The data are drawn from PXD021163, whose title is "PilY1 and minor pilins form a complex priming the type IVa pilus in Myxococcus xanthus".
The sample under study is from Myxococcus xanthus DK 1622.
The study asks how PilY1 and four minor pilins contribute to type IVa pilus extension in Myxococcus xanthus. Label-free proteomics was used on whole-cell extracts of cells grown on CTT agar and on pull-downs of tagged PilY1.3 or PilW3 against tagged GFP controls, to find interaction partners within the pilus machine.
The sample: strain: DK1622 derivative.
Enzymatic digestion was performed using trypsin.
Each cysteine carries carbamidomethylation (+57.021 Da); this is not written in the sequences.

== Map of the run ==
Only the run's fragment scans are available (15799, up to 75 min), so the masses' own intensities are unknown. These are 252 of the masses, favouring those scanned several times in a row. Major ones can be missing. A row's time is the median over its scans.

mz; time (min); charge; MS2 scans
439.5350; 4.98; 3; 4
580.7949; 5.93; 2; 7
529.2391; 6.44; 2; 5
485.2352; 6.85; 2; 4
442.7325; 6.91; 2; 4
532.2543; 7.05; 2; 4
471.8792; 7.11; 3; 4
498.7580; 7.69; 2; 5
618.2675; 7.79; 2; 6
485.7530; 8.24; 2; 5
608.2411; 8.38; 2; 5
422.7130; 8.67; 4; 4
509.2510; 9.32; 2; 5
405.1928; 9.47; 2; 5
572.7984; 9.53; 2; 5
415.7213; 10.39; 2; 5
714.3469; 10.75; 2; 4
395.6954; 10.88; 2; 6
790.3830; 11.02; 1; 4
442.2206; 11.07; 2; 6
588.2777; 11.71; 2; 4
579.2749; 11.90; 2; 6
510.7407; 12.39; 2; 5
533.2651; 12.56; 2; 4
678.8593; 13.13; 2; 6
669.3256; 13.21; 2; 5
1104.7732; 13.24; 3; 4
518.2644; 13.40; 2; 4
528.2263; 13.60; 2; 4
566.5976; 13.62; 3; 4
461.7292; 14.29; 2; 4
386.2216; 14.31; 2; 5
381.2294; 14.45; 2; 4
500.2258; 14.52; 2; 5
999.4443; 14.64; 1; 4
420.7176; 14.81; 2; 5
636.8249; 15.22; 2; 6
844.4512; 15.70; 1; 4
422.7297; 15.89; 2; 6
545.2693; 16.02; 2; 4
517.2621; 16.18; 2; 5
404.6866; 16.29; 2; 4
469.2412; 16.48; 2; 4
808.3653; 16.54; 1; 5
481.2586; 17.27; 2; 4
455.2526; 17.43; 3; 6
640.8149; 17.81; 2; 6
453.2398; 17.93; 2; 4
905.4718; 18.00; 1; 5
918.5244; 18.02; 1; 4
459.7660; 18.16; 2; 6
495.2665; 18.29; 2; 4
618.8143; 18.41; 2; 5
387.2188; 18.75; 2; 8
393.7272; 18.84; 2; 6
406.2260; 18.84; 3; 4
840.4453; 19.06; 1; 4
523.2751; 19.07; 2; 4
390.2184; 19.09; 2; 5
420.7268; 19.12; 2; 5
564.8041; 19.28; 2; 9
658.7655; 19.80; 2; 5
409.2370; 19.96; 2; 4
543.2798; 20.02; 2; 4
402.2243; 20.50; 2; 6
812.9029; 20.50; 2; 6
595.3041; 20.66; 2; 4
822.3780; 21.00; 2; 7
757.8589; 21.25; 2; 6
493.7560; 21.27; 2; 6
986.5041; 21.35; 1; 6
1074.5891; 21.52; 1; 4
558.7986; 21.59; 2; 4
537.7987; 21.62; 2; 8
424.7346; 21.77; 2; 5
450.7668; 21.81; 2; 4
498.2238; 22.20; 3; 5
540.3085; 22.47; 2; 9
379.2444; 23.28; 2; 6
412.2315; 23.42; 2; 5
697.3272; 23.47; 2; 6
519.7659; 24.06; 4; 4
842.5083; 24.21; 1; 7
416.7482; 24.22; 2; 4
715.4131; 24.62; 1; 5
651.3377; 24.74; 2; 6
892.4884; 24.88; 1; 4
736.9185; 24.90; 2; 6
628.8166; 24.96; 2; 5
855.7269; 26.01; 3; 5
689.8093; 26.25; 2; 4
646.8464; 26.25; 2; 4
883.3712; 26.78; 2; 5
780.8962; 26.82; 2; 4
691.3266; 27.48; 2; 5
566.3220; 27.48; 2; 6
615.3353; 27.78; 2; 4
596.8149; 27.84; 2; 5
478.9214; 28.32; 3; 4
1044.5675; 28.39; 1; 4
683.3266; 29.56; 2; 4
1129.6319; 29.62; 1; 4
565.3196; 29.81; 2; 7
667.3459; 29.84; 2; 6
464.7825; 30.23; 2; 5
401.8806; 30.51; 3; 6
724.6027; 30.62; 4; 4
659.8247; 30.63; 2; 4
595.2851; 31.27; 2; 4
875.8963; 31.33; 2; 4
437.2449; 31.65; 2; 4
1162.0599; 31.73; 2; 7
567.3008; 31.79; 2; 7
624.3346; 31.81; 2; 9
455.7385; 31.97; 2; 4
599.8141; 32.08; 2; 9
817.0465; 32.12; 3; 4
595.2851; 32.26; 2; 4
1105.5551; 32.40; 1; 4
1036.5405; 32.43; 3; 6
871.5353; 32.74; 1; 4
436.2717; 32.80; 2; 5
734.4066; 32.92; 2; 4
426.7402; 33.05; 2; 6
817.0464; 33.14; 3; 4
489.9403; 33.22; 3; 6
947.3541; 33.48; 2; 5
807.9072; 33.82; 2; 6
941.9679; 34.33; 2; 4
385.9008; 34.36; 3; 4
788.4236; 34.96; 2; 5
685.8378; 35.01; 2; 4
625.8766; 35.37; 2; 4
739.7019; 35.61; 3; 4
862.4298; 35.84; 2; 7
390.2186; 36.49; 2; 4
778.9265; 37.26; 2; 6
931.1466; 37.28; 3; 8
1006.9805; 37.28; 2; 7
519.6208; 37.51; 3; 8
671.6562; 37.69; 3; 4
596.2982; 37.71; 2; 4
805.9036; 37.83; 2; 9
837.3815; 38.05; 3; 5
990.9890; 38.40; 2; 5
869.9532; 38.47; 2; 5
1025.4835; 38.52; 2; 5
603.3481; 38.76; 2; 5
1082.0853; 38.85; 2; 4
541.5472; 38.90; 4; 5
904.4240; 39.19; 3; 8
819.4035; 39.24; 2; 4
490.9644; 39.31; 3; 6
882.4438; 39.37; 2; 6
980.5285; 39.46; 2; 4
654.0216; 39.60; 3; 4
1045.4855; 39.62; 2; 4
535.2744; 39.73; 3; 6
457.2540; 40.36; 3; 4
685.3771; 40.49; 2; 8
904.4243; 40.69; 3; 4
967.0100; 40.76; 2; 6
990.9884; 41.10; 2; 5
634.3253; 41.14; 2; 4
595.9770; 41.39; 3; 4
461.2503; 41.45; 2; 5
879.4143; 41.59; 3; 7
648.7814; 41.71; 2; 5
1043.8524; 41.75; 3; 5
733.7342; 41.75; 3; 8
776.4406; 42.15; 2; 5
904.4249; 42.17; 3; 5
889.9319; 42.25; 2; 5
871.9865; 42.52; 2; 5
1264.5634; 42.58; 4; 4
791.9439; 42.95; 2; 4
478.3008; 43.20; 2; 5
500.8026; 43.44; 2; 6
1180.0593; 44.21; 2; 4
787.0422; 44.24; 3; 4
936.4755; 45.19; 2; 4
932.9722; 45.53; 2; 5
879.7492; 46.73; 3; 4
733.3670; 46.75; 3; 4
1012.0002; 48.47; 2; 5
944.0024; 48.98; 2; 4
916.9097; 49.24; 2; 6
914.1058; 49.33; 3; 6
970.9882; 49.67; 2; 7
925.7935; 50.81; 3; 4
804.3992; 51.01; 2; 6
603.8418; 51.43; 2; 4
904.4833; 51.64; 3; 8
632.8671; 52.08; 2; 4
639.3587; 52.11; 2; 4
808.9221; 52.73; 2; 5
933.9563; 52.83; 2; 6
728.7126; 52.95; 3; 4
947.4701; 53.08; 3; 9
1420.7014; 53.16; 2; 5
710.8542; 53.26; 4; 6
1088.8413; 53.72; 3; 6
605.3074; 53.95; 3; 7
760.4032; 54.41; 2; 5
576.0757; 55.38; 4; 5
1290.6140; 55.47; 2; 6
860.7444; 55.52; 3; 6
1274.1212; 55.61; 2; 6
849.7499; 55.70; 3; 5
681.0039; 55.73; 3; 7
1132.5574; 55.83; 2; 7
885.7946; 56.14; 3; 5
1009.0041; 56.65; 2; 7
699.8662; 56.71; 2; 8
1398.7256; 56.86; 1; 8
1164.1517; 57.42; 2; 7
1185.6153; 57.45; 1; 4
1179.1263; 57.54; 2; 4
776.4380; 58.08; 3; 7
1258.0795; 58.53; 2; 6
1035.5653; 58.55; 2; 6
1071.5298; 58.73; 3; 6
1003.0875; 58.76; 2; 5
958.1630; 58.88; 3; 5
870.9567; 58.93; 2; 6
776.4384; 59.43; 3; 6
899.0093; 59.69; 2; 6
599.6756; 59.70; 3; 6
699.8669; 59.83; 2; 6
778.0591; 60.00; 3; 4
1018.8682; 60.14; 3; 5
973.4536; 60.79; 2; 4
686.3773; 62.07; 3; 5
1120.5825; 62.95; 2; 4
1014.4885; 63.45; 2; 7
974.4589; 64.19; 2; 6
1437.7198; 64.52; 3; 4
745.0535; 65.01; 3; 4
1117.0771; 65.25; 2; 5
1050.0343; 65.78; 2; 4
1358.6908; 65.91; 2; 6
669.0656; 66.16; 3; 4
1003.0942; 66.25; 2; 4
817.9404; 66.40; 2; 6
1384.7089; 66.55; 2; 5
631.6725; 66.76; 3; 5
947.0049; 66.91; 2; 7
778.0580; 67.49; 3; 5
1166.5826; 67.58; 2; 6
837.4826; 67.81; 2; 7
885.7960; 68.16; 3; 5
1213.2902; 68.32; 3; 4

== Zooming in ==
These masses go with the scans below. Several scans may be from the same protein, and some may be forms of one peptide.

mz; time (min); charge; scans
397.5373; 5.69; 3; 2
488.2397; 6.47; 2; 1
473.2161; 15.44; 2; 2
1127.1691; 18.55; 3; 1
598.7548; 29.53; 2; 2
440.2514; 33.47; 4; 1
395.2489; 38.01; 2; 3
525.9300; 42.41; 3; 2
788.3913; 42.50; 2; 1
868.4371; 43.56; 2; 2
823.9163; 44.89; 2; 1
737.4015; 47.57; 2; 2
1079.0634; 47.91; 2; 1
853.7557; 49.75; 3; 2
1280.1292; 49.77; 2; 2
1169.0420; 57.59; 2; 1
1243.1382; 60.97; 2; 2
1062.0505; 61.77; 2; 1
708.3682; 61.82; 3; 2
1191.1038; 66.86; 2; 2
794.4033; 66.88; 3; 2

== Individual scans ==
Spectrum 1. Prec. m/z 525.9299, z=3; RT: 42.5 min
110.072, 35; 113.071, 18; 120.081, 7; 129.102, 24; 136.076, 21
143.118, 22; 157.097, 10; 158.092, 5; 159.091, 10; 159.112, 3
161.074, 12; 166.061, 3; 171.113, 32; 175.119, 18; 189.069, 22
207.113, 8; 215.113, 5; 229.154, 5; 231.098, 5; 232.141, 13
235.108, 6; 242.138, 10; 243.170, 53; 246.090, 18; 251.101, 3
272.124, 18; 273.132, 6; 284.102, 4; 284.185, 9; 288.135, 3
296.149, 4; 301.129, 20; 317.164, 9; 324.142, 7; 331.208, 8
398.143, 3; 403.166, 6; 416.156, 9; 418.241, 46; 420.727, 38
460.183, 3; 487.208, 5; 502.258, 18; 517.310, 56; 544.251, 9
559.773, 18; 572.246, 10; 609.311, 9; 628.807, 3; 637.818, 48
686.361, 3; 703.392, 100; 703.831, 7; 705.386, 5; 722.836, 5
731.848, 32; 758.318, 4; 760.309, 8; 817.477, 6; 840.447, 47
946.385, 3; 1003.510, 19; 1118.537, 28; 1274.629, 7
Marked peaks:
m/z 175.12: y1
m/z 232.14: y2
m/z 331.21: y3
m/z 418.24: y4
m/z 517.31: y5
m/z 703.39: y6
m/z 840.45: y7
m/z 420.73: y7^2+
m/z 1003.51: y8
m/z 502.26: y8^2+
m/z 1118.54: y9
m/z 559.77: y9^2+
m/z 609.31: y10^2+
m/z 1274.63: y11
m/z 637.82: y11^2+
m/z 731.85: y13^2+
m/z 171.11: b2
m/z 158.09: y1-NH3
m/z 215.11: y2-NH3
m/z 686.36: y6-NH3
m/z 628.81: y11-H2O^2+
m/z 722.84: y13-H2O^2+
m/z 143.12: a2
m/z 129.10: GV-CO internal
m/z 157.10: GV internal
m/z 161.07: GM-CO internal
m/z 189.07: GM internal
m/z 246.09: GMG internal
m/z 272.12: GVD internal
m/z 273.13: YH-CO internal
m/z 288.14: MGV internal
m/z 301.13: YH internal
m/z 403.17: MGVD internal
m/z 416.16: DYH internal
m/z 487.21: YHW internal
m/z 110.07: imm. H
m/z 136.08: imm. Y
m/z 159.09: imm. W
Top hit: LGMGVDYHWVSVGR
How sure: 99%
From: PorV/PorQ family protein (MXAN_1424, Q1DCE2)

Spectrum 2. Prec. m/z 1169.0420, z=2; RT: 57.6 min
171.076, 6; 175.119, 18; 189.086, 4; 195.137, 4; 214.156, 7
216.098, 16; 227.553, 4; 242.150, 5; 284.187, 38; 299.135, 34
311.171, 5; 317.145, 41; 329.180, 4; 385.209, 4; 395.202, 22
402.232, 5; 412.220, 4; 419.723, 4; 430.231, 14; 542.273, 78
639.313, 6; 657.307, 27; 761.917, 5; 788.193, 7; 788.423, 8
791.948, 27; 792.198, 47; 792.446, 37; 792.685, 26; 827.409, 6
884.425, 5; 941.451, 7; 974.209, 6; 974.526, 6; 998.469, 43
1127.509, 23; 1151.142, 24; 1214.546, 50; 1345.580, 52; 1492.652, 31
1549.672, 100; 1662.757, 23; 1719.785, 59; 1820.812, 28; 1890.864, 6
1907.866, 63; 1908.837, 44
Marked peaks:
m/z 175.12: y1
m/z 395.20: y3
m/z 542.27: y4
m/z 657.31: y5
m/z 827.41: y7
m/z 884.43: y8
m/z 941.45: y9
m/z 998.47: y10
m/z 1127.51: y11
m/z 1214.55: y12
m/z 1345.58: y13
m/z 1492.65: y14
m/z 1549.67: y15
m/z 1662.76: y16
m/z 1719.79: y17
m/z 1820.81: y18
m/z 1907.87: y19
m/z 189.09: b2
m/z 317.15: b3
m/z 430.23: b4
m/z 788.42: b8
m/z 1890.86: y19-NH3
m/z 171.08: b2-H2O
m/z 299.14: b3-H2O
m/z 412.22: b4-H2O
m/z 402.23: a4
m/z 214.16: QI-CO internal
m/z 216.10: SQ internal
m/z 242.15: QI internal
m/z 311.17: SQI-H2O internal
m/z 329.18: SQI internal
Top hit: TSQISTGLGFMSEGGGGLDFGYR
How sure: 99%
From: PorV/PorQ family protein (MXAN_1424, Q1DCE2)

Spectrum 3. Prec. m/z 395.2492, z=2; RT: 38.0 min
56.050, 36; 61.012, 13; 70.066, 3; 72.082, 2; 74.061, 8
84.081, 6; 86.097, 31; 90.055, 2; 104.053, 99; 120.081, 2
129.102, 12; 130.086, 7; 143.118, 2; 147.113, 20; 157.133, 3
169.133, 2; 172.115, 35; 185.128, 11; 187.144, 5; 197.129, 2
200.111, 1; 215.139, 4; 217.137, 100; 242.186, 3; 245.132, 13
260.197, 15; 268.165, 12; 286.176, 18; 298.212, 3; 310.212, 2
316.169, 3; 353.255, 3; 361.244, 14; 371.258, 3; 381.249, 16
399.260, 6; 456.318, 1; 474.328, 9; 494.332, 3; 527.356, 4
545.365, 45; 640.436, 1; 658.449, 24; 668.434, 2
Marked peaks:
m/z 147.11: y1
m/z 260.20: y2
m/z 361.24: y3
m/z 474.33: y4
m/z 545.37: y5
m/z 658.45: y6
m/z 245.13: b2
m/z 316.17: b3
m/z 129.10: y1-H2O
m/z 130.09: y1-NH3
m/z 242.19: y2-H2O
m/z 456.32: y4-H2O
m/z 527.36: y5-H2O
m/z 640.44: y6-H2O
m/z 217.14: a2
m/z 157.13: LA-CO internal
m/z 185.13: LA internal
m/z 187.14: LT-CO internal
m/z 197.13: LT-H2O internal
m/z 215.14: LT internal
m/z 268.17: ALT-H2O internal
m/z 286.18: ALT internal
m/z 298.21: LAL internal
m/z 399.26: LALT internal
m/z 74.06: imm. T
m/z 84.08: imm. K-NH3
m/z 86.10: imm. L/I
m/z 104.05: imm. M
Top hit: MLALTIK
How sure: 99%
From: PorV/PorQ family protein (MXAN_1424, Q1DCE2)

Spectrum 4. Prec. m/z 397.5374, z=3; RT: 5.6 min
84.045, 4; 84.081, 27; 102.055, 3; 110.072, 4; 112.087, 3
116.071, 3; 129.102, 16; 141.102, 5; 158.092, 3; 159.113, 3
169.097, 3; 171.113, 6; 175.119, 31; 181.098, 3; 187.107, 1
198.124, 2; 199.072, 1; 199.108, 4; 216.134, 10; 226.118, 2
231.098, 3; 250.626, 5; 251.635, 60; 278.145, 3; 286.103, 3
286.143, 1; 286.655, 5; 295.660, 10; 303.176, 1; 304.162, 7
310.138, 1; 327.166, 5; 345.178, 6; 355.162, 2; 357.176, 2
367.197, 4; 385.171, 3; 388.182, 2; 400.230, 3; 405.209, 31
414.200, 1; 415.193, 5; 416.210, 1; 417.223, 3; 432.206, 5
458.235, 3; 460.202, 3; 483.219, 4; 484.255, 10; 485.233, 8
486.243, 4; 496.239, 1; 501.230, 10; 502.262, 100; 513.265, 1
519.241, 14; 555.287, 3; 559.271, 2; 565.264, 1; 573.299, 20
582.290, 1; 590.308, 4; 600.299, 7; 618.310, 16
Marked peaks:
m/z 175.12: y1
m/z 304.16: y2
m/z 405.21: y3
m/z 502.26: y4
m/z 251.64: y4^2+
m/z 573.30: y5
m/z 216.13: b2
m/z 345.18: b3
m/z 432.21: b4
m/z 519.24: b5
m/z 618.31: b6
m/z 158.09: y1-NH3
m/z 388.18: y3-NH3
m/z 484.26: y4-H2O
m/z 485.23: y4-NH3
m/z 555.29: y5-H2O
m/z 278.15: y5-H2O^2+
m/z 198.12: b2-H2O
m/z 199.11: b2-NH3
m/z 327.17: b3-H2O
m/z 414.20: b4-H2O
m/z 501.23: b5-H2O
m/z 600.30: b6-H2O
m/z 141.10: AP-CO internal
m/z 159.11: SV-CO internal
m/z 169.10: AP internal
m/z 171.11: VA internal
m/z 187.11: SV internal
m/z 231.10: TE internal
m/z 84.05: imm. E-H2O
m/z 84.08: imm. K-NH3
m/z 102.06: imm. E
m/z 112.09: imm. R-NH3
Top hit: SKESSVAPTER
How sure: 99%
From: Type VI secretion system-associated protein (MXAN_4807, Q1D305)

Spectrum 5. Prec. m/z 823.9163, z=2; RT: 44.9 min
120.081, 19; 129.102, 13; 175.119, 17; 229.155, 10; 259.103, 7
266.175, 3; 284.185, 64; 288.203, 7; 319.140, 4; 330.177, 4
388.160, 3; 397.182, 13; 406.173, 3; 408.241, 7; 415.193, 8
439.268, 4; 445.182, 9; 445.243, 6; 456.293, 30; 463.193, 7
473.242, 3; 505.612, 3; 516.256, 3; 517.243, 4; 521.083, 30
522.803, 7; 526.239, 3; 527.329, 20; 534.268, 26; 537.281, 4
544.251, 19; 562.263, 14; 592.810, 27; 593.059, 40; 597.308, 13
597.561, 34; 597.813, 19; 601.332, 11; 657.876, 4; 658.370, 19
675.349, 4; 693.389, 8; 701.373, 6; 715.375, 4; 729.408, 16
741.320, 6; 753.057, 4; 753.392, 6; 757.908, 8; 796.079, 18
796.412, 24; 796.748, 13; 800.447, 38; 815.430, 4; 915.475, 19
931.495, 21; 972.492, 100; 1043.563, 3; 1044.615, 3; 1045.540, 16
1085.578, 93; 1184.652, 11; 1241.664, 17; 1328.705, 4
Marked peaks:
m/z 175.12: y1
m/z 456.29: y4
m/z 527.33: y5
m/z 658.37: y6
m/z 729.41: y7
m/z 800.45: y8
m/z 915.48: y9
m/z 972.49: y10
m/z 1085.58: y11
m/z 1184.65: y12
m/z 1241.66: y13
m/z 1328.71: y14
m/z 319.14: b4
m/z 406.17: b5
m/z 463.19: b6
m/z 562.26: b7
m/z 675.35: b8
m/z 439.27: y4-NH3
m/z 388.16: b5-H2O
m/z 445.18: b6-H2O
m/z 544.25: b7-H2O
m/z 534.27: a7
m/z 259.10: GGGS internal
m/z 120.08: imm. F
Top hit: FGGGSGVIGDAAMAPLAR
How sure: 90%
From: N-acetylmuramoyl-L-alanine amidase (MXAN_2814, Q1D8J2)

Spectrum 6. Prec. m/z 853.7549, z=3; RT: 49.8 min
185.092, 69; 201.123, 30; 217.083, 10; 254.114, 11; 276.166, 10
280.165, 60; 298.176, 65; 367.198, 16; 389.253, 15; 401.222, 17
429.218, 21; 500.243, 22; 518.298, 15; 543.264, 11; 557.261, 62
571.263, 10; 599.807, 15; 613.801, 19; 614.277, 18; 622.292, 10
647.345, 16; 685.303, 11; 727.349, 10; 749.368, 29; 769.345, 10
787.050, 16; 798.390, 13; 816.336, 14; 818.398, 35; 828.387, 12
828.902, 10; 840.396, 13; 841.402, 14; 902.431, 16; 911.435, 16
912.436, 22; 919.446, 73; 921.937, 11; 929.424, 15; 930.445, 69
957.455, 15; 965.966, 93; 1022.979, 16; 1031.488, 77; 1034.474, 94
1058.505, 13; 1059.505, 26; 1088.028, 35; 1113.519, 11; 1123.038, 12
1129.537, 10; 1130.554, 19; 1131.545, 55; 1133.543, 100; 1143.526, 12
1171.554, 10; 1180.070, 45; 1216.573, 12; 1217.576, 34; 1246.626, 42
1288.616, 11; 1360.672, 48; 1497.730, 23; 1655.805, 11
Marked peaks:
m/z 276.17: y2
m/z 389.25: y3
m/z 518.30: y4
m/z 818.40: y7
m/z 919.45: y8
m/z 1034.47: y9
m/z 1133.54: y10
m/z 1246.63: y11
m/z 1360.67: y12
m/z 1497.73: y13
m/z 749.37: y13^2+
m/z 1655.81: y15
m/z 930.45: y17^2+
m/z 965.97: y18^2+
m/z 1031.49: y19^2+
m/z 1088.03: y20^2+
m/z 1131.55: y21^2+
m/z 1180.07: y22^2+
m/z 787.05: y22^3+
m/z 201.12: b2
m/z 298.18: b3
m/z 921.94: y17-NH3^2+
m/z 957.46: y18-NH3^2+
m/z 1022.98: y19-NH3^2+
m/z 1123.04: y21-NH3^2+
m/z 1171.55: y22-NH3^2+
m/z 280.17: b3-H2O
m/z 367.20: b4-H2O
m/z 185.09: SP internal
m/z 217.08: DT internal
m/z 429.22: PSLM internal
Top hit: LSPSLMAGFSAHNIVDTGNEELTR
How sure: 99%
From: PorV/PorQ family protein (MXAN_1424, Q1DCE2)

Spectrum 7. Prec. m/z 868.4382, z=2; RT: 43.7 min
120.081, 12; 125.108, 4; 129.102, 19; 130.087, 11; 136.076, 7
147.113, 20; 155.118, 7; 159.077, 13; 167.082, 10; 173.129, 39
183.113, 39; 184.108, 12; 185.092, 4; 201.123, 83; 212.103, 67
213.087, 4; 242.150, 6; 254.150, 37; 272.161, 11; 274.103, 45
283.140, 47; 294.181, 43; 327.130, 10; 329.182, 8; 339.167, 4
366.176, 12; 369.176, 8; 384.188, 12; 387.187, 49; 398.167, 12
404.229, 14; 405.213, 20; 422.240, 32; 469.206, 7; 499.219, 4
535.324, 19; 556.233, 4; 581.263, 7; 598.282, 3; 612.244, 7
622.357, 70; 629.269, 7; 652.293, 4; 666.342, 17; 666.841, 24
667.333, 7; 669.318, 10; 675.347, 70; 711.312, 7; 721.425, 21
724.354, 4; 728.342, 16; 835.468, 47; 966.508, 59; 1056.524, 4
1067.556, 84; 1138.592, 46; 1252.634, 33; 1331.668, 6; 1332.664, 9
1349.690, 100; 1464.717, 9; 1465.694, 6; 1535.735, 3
Marked peaks:
m/z 147.11: y1
m/z 294.18: y2
m/z 422.24: y3
m/z 535.32: y4
m/z 622.36: y5
m/z 721.43: y6
m/z 835.47: y7
m/z 966.51: y8
m/z 1067.56: y9
m/z 1138.59: y10
m/z 1252.63: y11
m/z 1349.69: y12
m/z 675.35: y12^2+
m/z 1464.72: y13
m/z 201.12: b2
m/z 272.16: b3
m/z 387.19: b4
m/z 598.28: b6
m/z 669.32: b7
m/z 129.10: y1-H2O
m/z 130.09: y1-NH3
m/z 404.23: y3-H2O
m/z 405.21: y3-NH3
m/z 1331.67: y12-H2O
m/z 1332.66: y12-NH3
m/z 666.34: y12-H2O^2+
m/z 666.84: y12-NH3^2+
m/z 724.35: y13-NH3^2+
m/z 183.11: b2-H2O
m/z 254.15: b3-H2O
m/z 369.18: b4-H2O
m/z 581.26: b6-NH3
m/z 652.29: b7-NH3
m/z 173.13: a2
m/z 159.08: SA internal
m/z 184.11: PN-CO internal
m/z 185.09: DP-CO internal
m/z 212.10: PN internal
m/z 213.09: DP internal
m/z 242.15: LQ internal
m/z 274.10: SAD internal
m/z 283.14: PNA internal
m/z 327.13: DPN internal
m/z 329.18: SLQ internal
m/z 384.19: PNAT internal
m/z 398.17: ADPN internal
m/z 629.27: PNATMN internal
m/z 120.08: imm. F
Top hit: LSADPNATMNVSLQFK
How sure: 99%
From: Type VI secretion system-associated protein (MXAN_4807, Q1D305)

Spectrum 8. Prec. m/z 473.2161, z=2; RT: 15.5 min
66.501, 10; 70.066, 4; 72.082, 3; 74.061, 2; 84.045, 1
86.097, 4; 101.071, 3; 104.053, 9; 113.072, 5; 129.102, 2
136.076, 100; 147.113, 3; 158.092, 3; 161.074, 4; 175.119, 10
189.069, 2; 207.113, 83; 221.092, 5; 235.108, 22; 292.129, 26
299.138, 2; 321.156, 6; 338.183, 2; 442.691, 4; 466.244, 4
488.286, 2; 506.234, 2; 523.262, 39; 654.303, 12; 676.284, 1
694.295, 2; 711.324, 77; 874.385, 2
Marked peaks:
m/z 175.12: y1
m/z 338.18: y2
m/z 466.24: y4
m/z 523.26: y5
m/z 654.30: y6
m/z 711.32: y7
m/z 874.39: y8
m/z 235.11: b2
m/z 292.13: b3
m/z 158.09: y1-NH3
m/z 321.16: y2-NH3
m/z 506.23: y5-NH3
m/z 694.30: y7-NH3
m/z 207.11: a2
m/z 161.07: GM-CO internal
m/z 189.07: GM internal
m/z 221.09: YG internal
m/z 104.05: imm. M
m/z 136.08: imm. Y
Top hit: AYGMGGAYR
How sure: 99%
From: PorV/PorQ family protein (MXAN_1424, Q1DCE2)

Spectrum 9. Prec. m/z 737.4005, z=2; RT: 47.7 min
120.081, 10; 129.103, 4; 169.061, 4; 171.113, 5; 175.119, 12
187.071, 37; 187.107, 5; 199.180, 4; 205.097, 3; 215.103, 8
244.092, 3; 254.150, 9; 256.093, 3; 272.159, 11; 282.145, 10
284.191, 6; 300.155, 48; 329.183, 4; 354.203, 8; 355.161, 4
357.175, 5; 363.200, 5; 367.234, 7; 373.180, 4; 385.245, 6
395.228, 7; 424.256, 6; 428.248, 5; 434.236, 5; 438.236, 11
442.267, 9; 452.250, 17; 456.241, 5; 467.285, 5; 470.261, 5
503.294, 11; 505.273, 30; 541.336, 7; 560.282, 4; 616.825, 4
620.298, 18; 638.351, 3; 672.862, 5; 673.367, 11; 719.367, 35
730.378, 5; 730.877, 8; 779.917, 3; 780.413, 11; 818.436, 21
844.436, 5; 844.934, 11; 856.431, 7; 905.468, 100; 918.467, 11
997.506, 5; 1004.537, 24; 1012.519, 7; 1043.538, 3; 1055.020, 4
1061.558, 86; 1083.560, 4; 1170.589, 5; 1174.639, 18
Marked peaks:
m/z 175.12: y1
m/z 363.20: y3
m/z 434.24: y4
m/z 505.27: y5
m/z 620.30: y6
m/z 719.37: y7
m/z 818.44: y8
m/z 905.47: y9
m/z 1004.54: y10
m/z 1061.56: y11
m/z 1174.64: y12
m/z 187.07: b2
m/z 300.16: b3
m/z 470.26: b5
m/z 1043.54: y11-H2O
m/z 169.06: b2-H2O
m/z 282.15: b3-H2O
m/z 395.23: b4-H2O
m/z 452.25: b5-H2O
m/z 638.35: b7-H2O
m/z 272.16: a3
m/z 442.27: a5
m/z 171.11: GL internal
m/z 187.11: VS internal
m/z 215.10: VD internal
m/z 357.18: VDAA internal
m/z 385.25: VSVV internal
Top hit: EGLLGVSVVDAATSR
How sure: 99%
From: PorV/PorQ family protein (MXAN_1424, Q1DCE2)
Probable co-eluting peptide: FGVSAGVGYSFGAVR (2+), giving b2 205.10, y8 856.43, y10 1012.52, y11 1083.56, y12 1170.59

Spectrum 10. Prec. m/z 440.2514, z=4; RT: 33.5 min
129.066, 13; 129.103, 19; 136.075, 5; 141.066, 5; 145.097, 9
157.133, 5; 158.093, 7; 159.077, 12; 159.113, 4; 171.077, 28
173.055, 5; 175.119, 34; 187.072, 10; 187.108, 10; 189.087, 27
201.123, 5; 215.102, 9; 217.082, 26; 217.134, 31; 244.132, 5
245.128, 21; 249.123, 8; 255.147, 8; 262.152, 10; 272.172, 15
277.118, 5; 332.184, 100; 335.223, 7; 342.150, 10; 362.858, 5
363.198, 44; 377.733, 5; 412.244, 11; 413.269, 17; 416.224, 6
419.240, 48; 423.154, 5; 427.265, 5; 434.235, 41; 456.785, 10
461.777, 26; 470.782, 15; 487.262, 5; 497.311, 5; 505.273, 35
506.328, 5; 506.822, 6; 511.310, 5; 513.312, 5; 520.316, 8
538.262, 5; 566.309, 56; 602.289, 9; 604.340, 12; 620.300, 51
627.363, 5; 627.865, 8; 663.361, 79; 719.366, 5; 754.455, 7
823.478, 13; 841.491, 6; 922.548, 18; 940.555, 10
Relative to scan 9, this peptide measures about 284.19 Da heavier. Shared peaks include scan 9's y1, y3, y4, y5, y6 and y7. Shifted by that mass: that scan's b5 to 754.46 (b7 here).
Marked peaks:
m/z 175.12: y1
m/z 262.15: y2
m/z 363.20: y3
m/z 434.24: y4
m/z 505.27: y5
m/z 620.30: y6
m/z 719.37: y7
m/z 754.46: b7
m/z 377.73: b7^2+
m/z 427.27: b8^2+
m/z 940.56: b9
m/z 470.78: b9^2+
m/z 520.32: b10^2+
m/z 627.36: b12^2+
m/z 158.09: y1-NH3
m/z 416.22: y4-H2O
m/z 487.26: y5-H2O
m/z 244.13: y5-H2O^2+
m/z 602.29: y6-H2O
m/z 922.55: b9-H2O
m/z 461.78: b9-H2O^2+
m/z 511.31: b10-H2O^2+
m/z 627.87: b12^2+ M+1
Top hit: RKEGLLGVSVVDAATSR
How sure: 99%
From: PorV/PorQ family protein (MXAN_1424, Q1DCE2)

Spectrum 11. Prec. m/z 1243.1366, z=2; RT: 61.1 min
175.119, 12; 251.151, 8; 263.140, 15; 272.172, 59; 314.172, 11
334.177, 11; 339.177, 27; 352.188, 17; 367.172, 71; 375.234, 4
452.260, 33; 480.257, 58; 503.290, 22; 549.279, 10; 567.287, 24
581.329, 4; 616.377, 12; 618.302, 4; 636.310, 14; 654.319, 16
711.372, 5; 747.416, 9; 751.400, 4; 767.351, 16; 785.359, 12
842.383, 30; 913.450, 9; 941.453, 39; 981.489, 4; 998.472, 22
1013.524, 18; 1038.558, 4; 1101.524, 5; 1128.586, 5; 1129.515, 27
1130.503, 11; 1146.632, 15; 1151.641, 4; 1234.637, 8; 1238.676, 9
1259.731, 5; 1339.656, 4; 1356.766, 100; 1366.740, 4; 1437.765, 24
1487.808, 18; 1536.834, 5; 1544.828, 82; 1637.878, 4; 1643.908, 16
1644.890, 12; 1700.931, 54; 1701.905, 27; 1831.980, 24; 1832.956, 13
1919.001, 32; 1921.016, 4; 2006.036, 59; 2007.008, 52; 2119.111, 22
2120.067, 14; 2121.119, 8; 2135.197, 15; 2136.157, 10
Marked peaks:
m/z 175.12: y1
m/z 375.23: y3
m/z 503.29: y5
m/z 616.38: y6
m/z 747.42: y7
m/z 1146.63: y11
m/z 1356.77: y13
m/z 1487.81: y14
m/z 1544.83: y15
m/z 1643.91: y16
m/z 1700.93: y17
m/z 1831.98: y18
m/z 1919.00: y19
m/z 2006.04: y20
m/z 2119.11: y21
m/z 1128.59: y22^2+
m/z 367.17: b4
m/z 480.26: b5
m/z 567.29: b6
m/z 654.32: b7
m/z 785.36: b8
m/z 842.38: b9
m/z 941.45: b10
m/z 998.47: b11
m/z 1129.52: b12
m/z 1339.66: b14
m/z 549.28: b6-H2O
m/z 636.31: b7-H2O
m/z 767.35: b8-H2O
m/z 339.18: a4
m/z 452.26: a5
m/z 913.45: a10
m/z 1101.52: a12
m/z 1234.64: precursor-NH3^2+
m/z 251.15: HL internal
Top hit: ASAHLSSMGVGMPISQALMLGATVR
How sure: 99%
From: PorV/PorQ family protein (MXAN_1424, Q1DCE2)

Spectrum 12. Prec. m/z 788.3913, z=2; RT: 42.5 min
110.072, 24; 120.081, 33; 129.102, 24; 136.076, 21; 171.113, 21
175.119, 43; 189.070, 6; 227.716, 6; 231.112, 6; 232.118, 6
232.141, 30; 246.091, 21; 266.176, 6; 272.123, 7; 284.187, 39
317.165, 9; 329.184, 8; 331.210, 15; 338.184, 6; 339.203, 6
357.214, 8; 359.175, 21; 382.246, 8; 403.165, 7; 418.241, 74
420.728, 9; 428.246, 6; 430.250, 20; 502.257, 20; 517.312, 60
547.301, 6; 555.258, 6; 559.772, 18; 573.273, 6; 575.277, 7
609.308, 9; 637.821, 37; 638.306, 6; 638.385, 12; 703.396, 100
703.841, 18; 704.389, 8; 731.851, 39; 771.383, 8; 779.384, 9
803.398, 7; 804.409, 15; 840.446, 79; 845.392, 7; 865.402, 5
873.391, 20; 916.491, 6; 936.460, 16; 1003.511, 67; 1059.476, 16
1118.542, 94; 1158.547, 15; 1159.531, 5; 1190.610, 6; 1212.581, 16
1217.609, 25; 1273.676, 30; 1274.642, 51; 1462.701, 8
The same neutral mass as scan 1, in a different charge state and at about the same time. Recurring here: that scan's y8, y8^2+, y9, y9^2+, y10^2+, y11, y11^2+ and y13^2+.
Marked peaks:
m/z 175.12: y1
m/z 232.14: y2
m/z 331.21: y3
m/z 418.24: y4
m/z 517.31: y5
m/z 703.40: y6
m/z 840.45: y7
m/z 420.73: y7^2+
m/z 1003.51: y8
m/z 502.26: y8^2+
m/z 1118.54: y9
m/z 559.77: y9^2+
m/z 1217.61: y10
m/z 609.31: y10^2+
m/z 1274.64: y11
m/z 637.82: y11^2+
m/z 1462.70: y13
m/z 731.85: y13^2+
m/z 171.11: b2
m/z 359.18: b4
m/z 573.27: b6
m/z 873.39: b8
m/z 1059.48: b9
m/z 1158.55: b10
m/z 555.26: b6-H2O
m/z 779.38: precursor-H2O^2+
m/z 189.07: GM internal
m/z 246.09: GMG internal
m/z 272.12: GVD internal
m/z 403.17: MGVD internal
m/z 110.07: imm. H
m/z 136.08: imm. Y
Top hit: LGMGVDYHWVSVGR
How sure: 99%
From: PorV/PorQ family protein (MXAN_1424, Q1DCE2)

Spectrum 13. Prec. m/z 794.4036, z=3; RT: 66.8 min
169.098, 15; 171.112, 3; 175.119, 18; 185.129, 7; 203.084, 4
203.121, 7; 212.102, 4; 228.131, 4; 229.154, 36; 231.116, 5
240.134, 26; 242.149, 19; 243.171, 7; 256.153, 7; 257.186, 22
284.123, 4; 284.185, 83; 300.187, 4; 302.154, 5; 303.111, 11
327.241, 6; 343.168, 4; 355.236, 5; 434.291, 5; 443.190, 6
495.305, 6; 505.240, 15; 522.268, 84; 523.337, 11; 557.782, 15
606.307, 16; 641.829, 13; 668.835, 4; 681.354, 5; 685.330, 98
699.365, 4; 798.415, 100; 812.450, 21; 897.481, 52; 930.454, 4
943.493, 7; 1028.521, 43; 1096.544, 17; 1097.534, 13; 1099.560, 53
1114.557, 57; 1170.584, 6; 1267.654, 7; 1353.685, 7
Marked peaks:
m/z 175.12: y1
m/z 522.27: y4
m/z 685.33: y5
m/z 343.17: y5^2+
m/z 798.42: y6
m/z 897.48: y7
m/z 1028.52: y8
m/z 1099.56: y9
m/z 1170.58: y10
m/z 1267.65: y11
m/z 185.13: b2
m/z 242.15: b3
m/z 355.24: b4
m/z 699.37: b8
m/z 812.45: b9
m/z 943.49: b10
m/z 1114.56: b12
m/z 1353.69: b15
m/z 505.24: y4-NH3
m/z 681.35: b8-H2O
m/z 1096.54: b12-H2O
m/z 1097.53: b12-NH3
m/z 327.24: a4
m/z 169.10: PA internal
m/z 171.11: LG internal
m/z 203.08: AM internal
m/z 203.12: MV-CO internal
m/z 212.10: NP internal
m/z 231.12: MV internal
m/z 240.13: PAA internal
m/z 302.15: IMG internal
m/z 303.11: MGN internal
Top hit: ALGLGTDAIMGNPAAMVLYPSYR
How sure: 99%
From: PorV/PorQ family protein (MXAN_1424, Q1DCE2)

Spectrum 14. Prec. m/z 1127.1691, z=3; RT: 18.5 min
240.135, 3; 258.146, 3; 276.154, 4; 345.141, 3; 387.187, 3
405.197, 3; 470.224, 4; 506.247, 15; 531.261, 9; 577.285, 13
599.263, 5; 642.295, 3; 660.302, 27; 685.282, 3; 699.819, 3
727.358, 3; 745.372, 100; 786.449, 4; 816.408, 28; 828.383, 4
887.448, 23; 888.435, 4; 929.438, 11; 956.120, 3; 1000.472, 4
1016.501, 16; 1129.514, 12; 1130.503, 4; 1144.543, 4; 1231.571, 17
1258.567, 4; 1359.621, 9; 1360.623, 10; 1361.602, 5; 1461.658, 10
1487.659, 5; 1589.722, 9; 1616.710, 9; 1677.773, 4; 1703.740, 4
Marked peaks:
m/z 276.15: y2
m/z 405.20: y3
m/z 506.25: y4
m/z 577.29: y5
m/z 745.37: y7
m/z 816.41: y8
m/z 887.45: y9
m/z 1016.50: y10
m/z 1144.54: y11
m/z 1231.57: y12
m/z 1360.62: y13
m/z 1461.66: y14
m/z 1589.72: y16
m/z 531.26: b5
m/z 660.30: b6
m/z 828.38: b8
m/z 929.44: b9
m/z 1000.47: b10
m/z 1129.51: b11
m/z 1258.57: b12
m/z 1359.62: b13
m/z 1487.66: b15
m/z 1616.71: b16
m/z 1703.74: b17
m/z 258.15: y2-H2O
m/z 387.19: y3-H2O
m/z 727.36: y7-H2O
m/z 642.30: b6-H2O
m/z 699.82: b14-H2O^2+
m/z 240.14: AAP internal
m/z 345.14: ESQ internal
m/z 470.22: PATAE internal
m/z 599.26: PATAEE internal
Top hit: KAAEMEPATAEETGAESSGATESQEAAPAATEEK
How sure: 99%
From: Lipoprotein (MXAN_4956, Q1D2L1)

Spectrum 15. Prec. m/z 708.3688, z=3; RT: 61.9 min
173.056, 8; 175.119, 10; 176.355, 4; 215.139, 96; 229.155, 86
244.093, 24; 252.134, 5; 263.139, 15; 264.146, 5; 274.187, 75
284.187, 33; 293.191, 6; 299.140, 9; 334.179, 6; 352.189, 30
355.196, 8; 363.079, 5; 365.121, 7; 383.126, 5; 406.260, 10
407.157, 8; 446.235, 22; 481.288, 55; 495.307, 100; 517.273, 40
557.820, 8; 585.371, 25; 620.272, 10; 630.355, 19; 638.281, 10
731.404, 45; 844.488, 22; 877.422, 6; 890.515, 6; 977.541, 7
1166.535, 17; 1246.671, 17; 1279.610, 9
Marked peaks:
m/z 175.12: y1
m/z 274.19: y2
m/z 446.24: y4
m/z 517.27: y5
m/z 630.36: y6
m/z 731.40: y7
m/z 844.49: y8
m/z 1246.67: y12
m/z 877.42: b8
m/z 1166.54: b11
m/z 1279.61: b12
m/z 299.14: a2
m/z 244.09: AGD internal
Top hit: YYSAHVGVMTGLLTLAGDVR
How sure: 90%
From: PorV/PorQ family protein (MXAN_1424, Q1DCE2)

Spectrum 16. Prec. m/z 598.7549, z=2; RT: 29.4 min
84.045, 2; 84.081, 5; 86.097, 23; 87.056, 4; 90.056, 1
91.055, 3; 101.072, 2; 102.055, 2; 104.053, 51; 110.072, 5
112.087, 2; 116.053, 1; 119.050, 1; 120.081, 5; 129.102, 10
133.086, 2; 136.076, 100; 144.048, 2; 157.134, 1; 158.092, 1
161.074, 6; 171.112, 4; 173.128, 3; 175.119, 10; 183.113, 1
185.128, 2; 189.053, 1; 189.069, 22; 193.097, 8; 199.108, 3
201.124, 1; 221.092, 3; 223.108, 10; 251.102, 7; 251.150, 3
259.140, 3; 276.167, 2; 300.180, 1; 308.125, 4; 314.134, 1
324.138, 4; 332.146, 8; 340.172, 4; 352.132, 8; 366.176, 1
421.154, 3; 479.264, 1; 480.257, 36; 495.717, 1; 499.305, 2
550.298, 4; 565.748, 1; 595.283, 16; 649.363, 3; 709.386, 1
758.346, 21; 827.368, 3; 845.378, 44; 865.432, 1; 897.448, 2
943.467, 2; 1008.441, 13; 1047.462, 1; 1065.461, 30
Marked peaks:
m/z 175.12: y1
m/z 276.17: y2
m/z 480.26: y4
m/z 595.28: y5
m/z 758.35: y6
m/z 845.38: y7
m/z 1008.44: y8
m/z 1065.46: y9
m/z 189.07: b2
m/z 352.13: b3
m/z 158.09: y1-NH3
m/z 259.14: y2-NH3
m/z 827.37: y7-H2O
m/z 495.72: y8-H2O^2+
m/z 1047.46: y9-H2O
m/z 421.15: b4-H2O
m/z 161.07: a2
m/z 324.14: a3
m/z 193.10: GY-CO internal
m/z 221.09: GY internal
m/z 223.11: YS-CO internal
m/z 251.10: YS internal
m/z 308.13: GYS internal
m/z 104.05: imm. M
m/z 112.09: imm. R-NH3
m/z 120.08: imm. F
m/z 136.08: imm. Y
Top hit: MGYSYDGFTR
How sure: 99%
From: PorV/PorQ family protein (MXAN_1424, Q1DCE2)

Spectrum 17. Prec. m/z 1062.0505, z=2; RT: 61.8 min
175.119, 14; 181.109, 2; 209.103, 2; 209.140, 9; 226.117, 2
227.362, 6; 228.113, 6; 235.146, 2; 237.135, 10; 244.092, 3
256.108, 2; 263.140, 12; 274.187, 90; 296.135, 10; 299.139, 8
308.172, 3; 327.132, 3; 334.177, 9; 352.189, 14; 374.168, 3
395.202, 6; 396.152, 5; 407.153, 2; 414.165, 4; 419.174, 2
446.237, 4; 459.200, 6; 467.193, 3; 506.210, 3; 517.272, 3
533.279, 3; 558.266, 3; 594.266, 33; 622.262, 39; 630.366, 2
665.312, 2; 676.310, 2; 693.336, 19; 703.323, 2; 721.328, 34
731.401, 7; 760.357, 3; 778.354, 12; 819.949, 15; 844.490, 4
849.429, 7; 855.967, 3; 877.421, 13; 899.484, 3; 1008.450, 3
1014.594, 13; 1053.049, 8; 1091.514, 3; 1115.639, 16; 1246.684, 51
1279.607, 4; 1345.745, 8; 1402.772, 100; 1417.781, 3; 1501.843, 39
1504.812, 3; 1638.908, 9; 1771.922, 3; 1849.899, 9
Same neutral mass as scan 15, at another charge and at about the same time. Recurring here: that scan's y1, y2, y4, y5, y6, y7, y8 and y12.
Marked peaks:
m/z 175.12: y1
m/z 274.19: y2
m/z 446.24: y4
m/z 517.27: y5
m/z 630.37: y6
m/z 731.40: y7
m/z 844.49: y8
m/z 1014.59: y10
m/z 1115.64: y11
m/z 1246.68: y12
m/z 1345.75: y13
m/z 1402.77: y14
m/z 1501.84: y15
m/z 1638.91: y16
m/z 819.95: y16^2+
m/z 327.13: b2
m/z 414.17: b3
m/z 622.26: b5
m/z 721.33: b6
m/z 778.35: b7
m/z 877.42: b8
m/z 1008.45: b9
m/z 1279.61: b12
m/z 1849.90: b18
m/z 396.15: b3-H2O
m/z 467.19: b4-H2O
m/z 703.32: b6-H2O
m/z 299.14: a2
m/z 594.27: a5
m/z 693.34: a6
m/z 849.43: a8
m/z 1053.05: precursor-H2O^2+
m/z 181.11: AH-CO internal
m/z 209.10: AH internal
m/z 209.14: HV-CO internal
m/z 237.14: HV internal
m/z 244.09: AGD internal
m/z 296.14: SAH internal
m/z 308.17: AHV internal
m/z 395.20: SAHV internal
m/z 459.20: YSAH internal
Top hit: YYSAHVGVMTGLLTLAGDVR
How sure: 99%
From: PorV/PorQ family protein (MXAN_1424, Q1DCE2)

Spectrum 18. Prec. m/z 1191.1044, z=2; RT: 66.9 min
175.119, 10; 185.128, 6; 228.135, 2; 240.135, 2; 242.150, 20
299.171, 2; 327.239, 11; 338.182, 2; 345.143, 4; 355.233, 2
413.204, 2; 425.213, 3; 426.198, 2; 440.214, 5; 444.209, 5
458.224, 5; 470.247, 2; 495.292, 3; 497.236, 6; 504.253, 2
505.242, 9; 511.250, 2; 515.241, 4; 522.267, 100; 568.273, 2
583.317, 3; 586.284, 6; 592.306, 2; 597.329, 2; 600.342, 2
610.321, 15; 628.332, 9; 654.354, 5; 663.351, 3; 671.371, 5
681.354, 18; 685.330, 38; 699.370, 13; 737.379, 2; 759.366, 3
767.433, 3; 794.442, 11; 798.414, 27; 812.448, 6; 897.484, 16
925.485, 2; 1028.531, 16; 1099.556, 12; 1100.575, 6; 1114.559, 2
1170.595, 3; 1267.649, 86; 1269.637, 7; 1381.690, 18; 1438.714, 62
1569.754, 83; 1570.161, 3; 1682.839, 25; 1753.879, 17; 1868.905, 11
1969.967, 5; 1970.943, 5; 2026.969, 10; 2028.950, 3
The same neutral mass as scan 13, in a different charge state and at about the same time. The peaks in common include that scan's y4, y5, y6, y7, y8, y9, y10 and y11.
Marked peaks:
m/z 175.12: y1
m/z 338.18: y2
m/z 425.21: y3
m/z 522.27: y4
m/z 685.33: y5
m/z 798.41: y6
m/z 897.48: y7
m/z 1028.53: y8
m/z 1099.56: y9
m/z 1170.60: y10
m/z 1267.65: y11
m/z 1381.69: y12
m/z 1438.71: y13
m/z 1569.75: y14
m/z 1682.84: y15
m/z 1753.88: y16
m/z 1868.91: y17
m/z 1969.97: y18
m/z 2026.97: y19
m/z 185.13: b2
m/z 242.15: b3
m/z 355.23: b4
m/z 628.33: b7
m/z 699.37: b8
m/z 812.45: b9
m/z 1114.56: b12
m/z 504.25: y4-H2O
m/z 505.24: y4-NH3
m/z 495.29: b6-H2O
m/z 610.32: b7-H2O
m/z 681.35: b8-H2O
m/z 794.44: b9-H2O
m/z 925.49: b10-H2O
m/z 327.24: a4
m/z 671.37: a8
m/z 228.14: GLG internal
m/z 240.14: PAA internal
m/z 345.14: GTDA internal
m/z 470.25: PAAMV internal
Top hit: ALGLGTDAIMGNPAAMVLYPSYR
How sure: 99%
From: PorV/PorQ family protein (MXAN_1424, Q1DCE2)

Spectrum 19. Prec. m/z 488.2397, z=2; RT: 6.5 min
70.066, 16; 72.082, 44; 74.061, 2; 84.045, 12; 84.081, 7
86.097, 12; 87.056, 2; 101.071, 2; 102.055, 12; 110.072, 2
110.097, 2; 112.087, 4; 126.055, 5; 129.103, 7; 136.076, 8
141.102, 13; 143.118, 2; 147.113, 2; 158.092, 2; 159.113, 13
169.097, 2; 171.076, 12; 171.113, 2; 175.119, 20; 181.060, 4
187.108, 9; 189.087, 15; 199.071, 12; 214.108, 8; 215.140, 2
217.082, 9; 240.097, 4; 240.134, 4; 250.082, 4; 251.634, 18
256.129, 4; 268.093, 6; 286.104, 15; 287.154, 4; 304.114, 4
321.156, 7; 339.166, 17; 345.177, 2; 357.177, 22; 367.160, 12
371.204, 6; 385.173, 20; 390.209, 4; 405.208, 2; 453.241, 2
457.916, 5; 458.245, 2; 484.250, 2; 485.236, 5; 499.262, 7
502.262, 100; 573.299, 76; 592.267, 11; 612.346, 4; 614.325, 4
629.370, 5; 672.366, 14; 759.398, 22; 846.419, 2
Against scan 4, the neutral mass is about 215.13 Da lighter. Shared peaks include scan 4's y1, y3, y4, y4^2+ and y5. Shifted by that mass: scan 4's b4 to 217.08 (b2 here), b5 to 304.11 (b3 here).
Marked peaks:
m/z 175.12: y1
m/z 405.21: y3
m/z 502.26: y4
m/z 251.63: y4^2+
m/z 573.30: y5
m/z 287.15: y5^2+
m/z 672.37: y6
m/z 759.40: y7
m/z 217.08: b2
m/z 304.11: b3
m/z 158.09: y1-NH3
m/z 484.25: y4-H2O
m/z 485.24: y4-NH3
m/z 199.07: b2-H2O
m/z 286.10: b3-H2O
m/z 385.17: b4-H2O
m/z 102.06: a1
m/z 189.09: a2
m/z 141.10: AP-CO internal
m/z 143.12: VA-CO internal
m/z 159.11: SV-CO internal
m/z 169.10: AP internal
m/z 171.11: VA internal
m/z 187.11: SV internal
m/z 345.18: SSVA internal
m/z 70.07: imm. P
m/z 72.08: imm. V
m/z 74.06: imm. T
m/z 84.05: imm. E-H2O
m/z 112.09: imm. R-NH3
Top hit: ESSVAPTER
How sure: 99%
From: Type VI secretion system-associated protein (MXAN_4807, Q1D305)

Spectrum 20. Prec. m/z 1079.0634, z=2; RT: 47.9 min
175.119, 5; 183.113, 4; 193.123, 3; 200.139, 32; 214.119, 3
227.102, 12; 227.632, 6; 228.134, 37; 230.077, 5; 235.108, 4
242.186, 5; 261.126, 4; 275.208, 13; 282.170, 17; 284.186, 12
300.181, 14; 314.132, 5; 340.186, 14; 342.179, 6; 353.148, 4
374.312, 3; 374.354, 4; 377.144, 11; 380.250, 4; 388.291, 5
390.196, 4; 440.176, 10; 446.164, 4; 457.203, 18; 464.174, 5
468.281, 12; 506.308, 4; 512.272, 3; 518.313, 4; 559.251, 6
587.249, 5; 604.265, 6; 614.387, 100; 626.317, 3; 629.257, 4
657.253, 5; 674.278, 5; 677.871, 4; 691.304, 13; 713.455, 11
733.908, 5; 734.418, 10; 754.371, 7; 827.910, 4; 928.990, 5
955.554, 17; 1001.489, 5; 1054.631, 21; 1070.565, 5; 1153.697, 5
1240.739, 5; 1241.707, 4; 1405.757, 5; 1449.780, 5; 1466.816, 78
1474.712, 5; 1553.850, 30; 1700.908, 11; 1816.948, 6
Marked peaks:
m/z 275.21: y2
m/z 388.29: y3
m/z 614.39: y5
m/z 713.46: y6
m/z 955.55: y8
m/z 1054.63: y9
m/z 1153.70: y10
m/z 1240.74: y11
m/z 1466.82: y13
m/z 733.91: y13^2+
m/z 1553.85: y14
m/z 1700.91: y15
m/z 228.13: b2
m/z 342.18: b3
m/z 457.20: b4
m/z 604.27: b5
m/z 691.30: b6
m/z 1449.78: y13-NH3
m/z 440.18: b4-NH3
m/z 587.25: b5-NH3
m/z 674.28: b6-NH3
m/z 200.14: a2
m/z 214.12: VN internal
m/z 227.10: PE internal
m/z 230.08: ND internal
m/z 235.11: FS internal
m/z 242.19: LK internal
m/z 314.13: SPE internal
m/z 340.19: PEL internal
m/z 377.14: NDF internal
m/z 464.17: NDFS internal
m/z 468.28: PELK internal
m/z 512.27: PESVV internal
m/z 626.32: PESVVN internal
Top hit: NLNDFSPESVVNQVPELKK
How sure: 99%
From: Type VI secretion system-associated protein (MXAN_4807, Q1D305)

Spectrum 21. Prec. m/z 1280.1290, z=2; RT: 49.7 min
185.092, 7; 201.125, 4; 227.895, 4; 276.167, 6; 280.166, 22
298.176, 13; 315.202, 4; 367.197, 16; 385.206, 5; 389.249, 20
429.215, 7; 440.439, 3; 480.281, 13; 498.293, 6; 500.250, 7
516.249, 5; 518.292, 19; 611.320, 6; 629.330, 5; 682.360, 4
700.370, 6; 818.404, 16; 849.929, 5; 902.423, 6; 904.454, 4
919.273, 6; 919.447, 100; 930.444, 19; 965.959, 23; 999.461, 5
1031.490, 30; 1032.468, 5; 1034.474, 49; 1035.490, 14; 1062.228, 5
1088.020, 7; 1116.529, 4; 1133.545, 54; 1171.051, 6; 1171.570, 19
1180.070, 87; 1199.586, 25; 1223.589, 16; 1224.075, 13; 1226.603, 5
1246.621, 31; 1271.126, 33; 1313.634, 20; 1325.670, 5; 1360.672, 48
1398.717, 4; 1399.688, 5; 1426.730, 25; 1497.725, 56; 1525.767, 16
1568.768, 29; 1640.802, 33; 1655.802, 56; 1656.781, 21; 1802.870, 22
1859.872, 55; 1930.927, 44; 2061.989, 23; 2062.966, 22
The same neutral mass as scan 6, in a different charge state and at about the same time. Recurring here: scan 6's y12, y13, y15, y17^2+, y18^2+, y19^2+, y20^2+ and y22^2+.
Marked peaks:
m/z 276.17: y2
m/z 389.25: y3
m/z 518.29: y4
m/z 818.40: y7
m/z 919.45: y8
m/z 1034.47: y9
m/z 1133.55: y10
m/z 1246.62: y11
m/z 1360.67: y12
m/z 1497.73: y13
m/z 1568.77: y14
m/z 1655.80: y15
m/z 1802.87: y16
m/z 1859.87: y17
m/z 930.44: y17^2+
m/z 1930.93: y18
m/z 965.96: y18^2+
m/z 2061.99: y19
m/z 1031.49: y19^2+
m/z 1088.02: y20^2+
m/z 1180.07: y22^2+
m/z 1223.59: y23^2+
m/z 201.13: b2
m/z 298.18: b3
m/z 385.21: b4
m/z 498.29: b5
m/z 629.33: b6
m/z 700.37: b7
m/z 904.45: b9
m/z 1199.59: b12
m/z 1313.63: b13
m/z 1426.73: b14
m/z 1525.77: b15
m/z 1640.80: b16
m/z 902.42: y8-NH3
m/z 1116.53: y10-NH3
m/z 1171.05: y22-H2O^2+
m/z 1171.57: y22-NH3^2+
m/z 280.17: b3-H2O
m/z 367.20: b4-H2O
m/z 480.28: b5-H2O
m/z 611.32: b6-H2O
m/z 682.36: b7-H2O
m/z 1398.72: a14
m/z 1271.13: precursor-H2O^2+
m/z 185.09: SP internal
m/z 429.22: PSLM internal
m/z 500.25: PSLMA internal
Top hit: LSPSLMAGFSAHNIVDTGNEELTR
How sure: 99%
From: PorV/PorQ family protein (MXAN_1424, Q1DCE2)

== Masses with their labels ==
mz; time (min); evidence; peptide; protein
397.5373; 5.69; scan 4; SKESSVAPTER; Type VI secretion system-associated protein (Q1D305)
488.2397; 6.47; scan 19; ESSVAPTER; Type VI secretion system-associated protein (Q1D305)
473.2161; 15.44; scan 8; AYGMGGAYR; PorV/PorQ family protein (Q1DCE2)
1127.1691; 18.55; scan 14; KAAEMEPATAEETGAESSGATESQEAAPAATEEK; Lipoprotein (Q1D2L1)
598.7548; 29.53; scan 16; MGYSYDGFTR; PorV/PorQ family protein (Q1DCE2)
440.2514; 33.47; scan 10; RKEGLLGVSVVDAATSR; PorV/PorQ family protein (Q1DCE2)
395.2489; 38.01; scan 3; MLALTIK; PorV/PorQ family protein (Q1DCE2)
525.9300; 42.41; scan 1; LGMGVDYHWVSVGR; PorV/PorQ family protein (Q1DCE2)
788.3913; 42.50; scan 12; LGMGVDYHWVSVGR; PorV/PorQ family protein (Q1DCE2)
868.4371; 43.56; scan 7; LSADPNATMNVSLQFK; Type VI secretion system-associated protein (Q1D305)
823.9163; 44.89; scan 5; FGGGSGVIGDAAMAPLAR; N-acetylmuramoyl-L-alanine amidase (Q1D8J2)
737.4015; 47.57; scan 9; EGLLGVSVVDAATSR; PorV/PorQ family protein (Q1DCE2)
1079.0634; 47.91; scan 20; NLNDFSPESVVNQVPELKK; Type VI secretion system-associated protein (Q1D305)
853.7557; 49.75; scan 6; LSPSLMAGFSAHNIVDTGNEELTR; PorV/PorQ family protein (Q1DCE2)
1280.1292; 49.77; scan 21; LSPSLMAGFSAHNIVDTGNEELTR; PorV/PorQ family protein (Q1DCE2)
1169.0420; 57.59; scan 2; TSQISTGLGFMSEGGGGLDFGYR; PorV/PorQ family protein (Q1DCE2)
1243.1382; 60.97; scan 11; ASAHLSSMGVGMPISQALMLGATVR; PorV/PorQ family protein (Q1DCE2)
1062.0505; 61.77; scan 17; YYSAHVGVMTGLLTLAGDVR; PorV/PorQ family protein (Q1DCE2)
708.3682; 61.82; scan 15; YYSAHVGVMTGLLTLAGDVR; PorV/PorQ family protein (Q1DCE2)
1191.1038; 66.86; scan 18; ALGLGTDAIMGNPAAMVLYPSYR; PorV/PorQ family protein (Q1DCE2)
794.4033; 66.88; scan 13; ALGLGTDAIMGNPAAMVLYPSYR; PorV/PorQ family protein (Q1DCE2)

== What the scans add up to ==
- Scans 1, 2, 3, 6, 8, 9, 10, 11, 12, 13, 15, 16, 17, 18 and 21: 11 peptides of PorV/PorQ family protein (MXAN_1424, Q1DCE2). These scans cover residues 33-64, 75-105, 110-134, 158-201, 230-262 and 272-278 of its 282 residues.
- Scans 4, 7, 19 and 20: 4 peptides of Type VI secretion system-associated protein (MXAN_4807, Q1D305). These scans cover residues 2-12 and 81-115 of its 164 residues.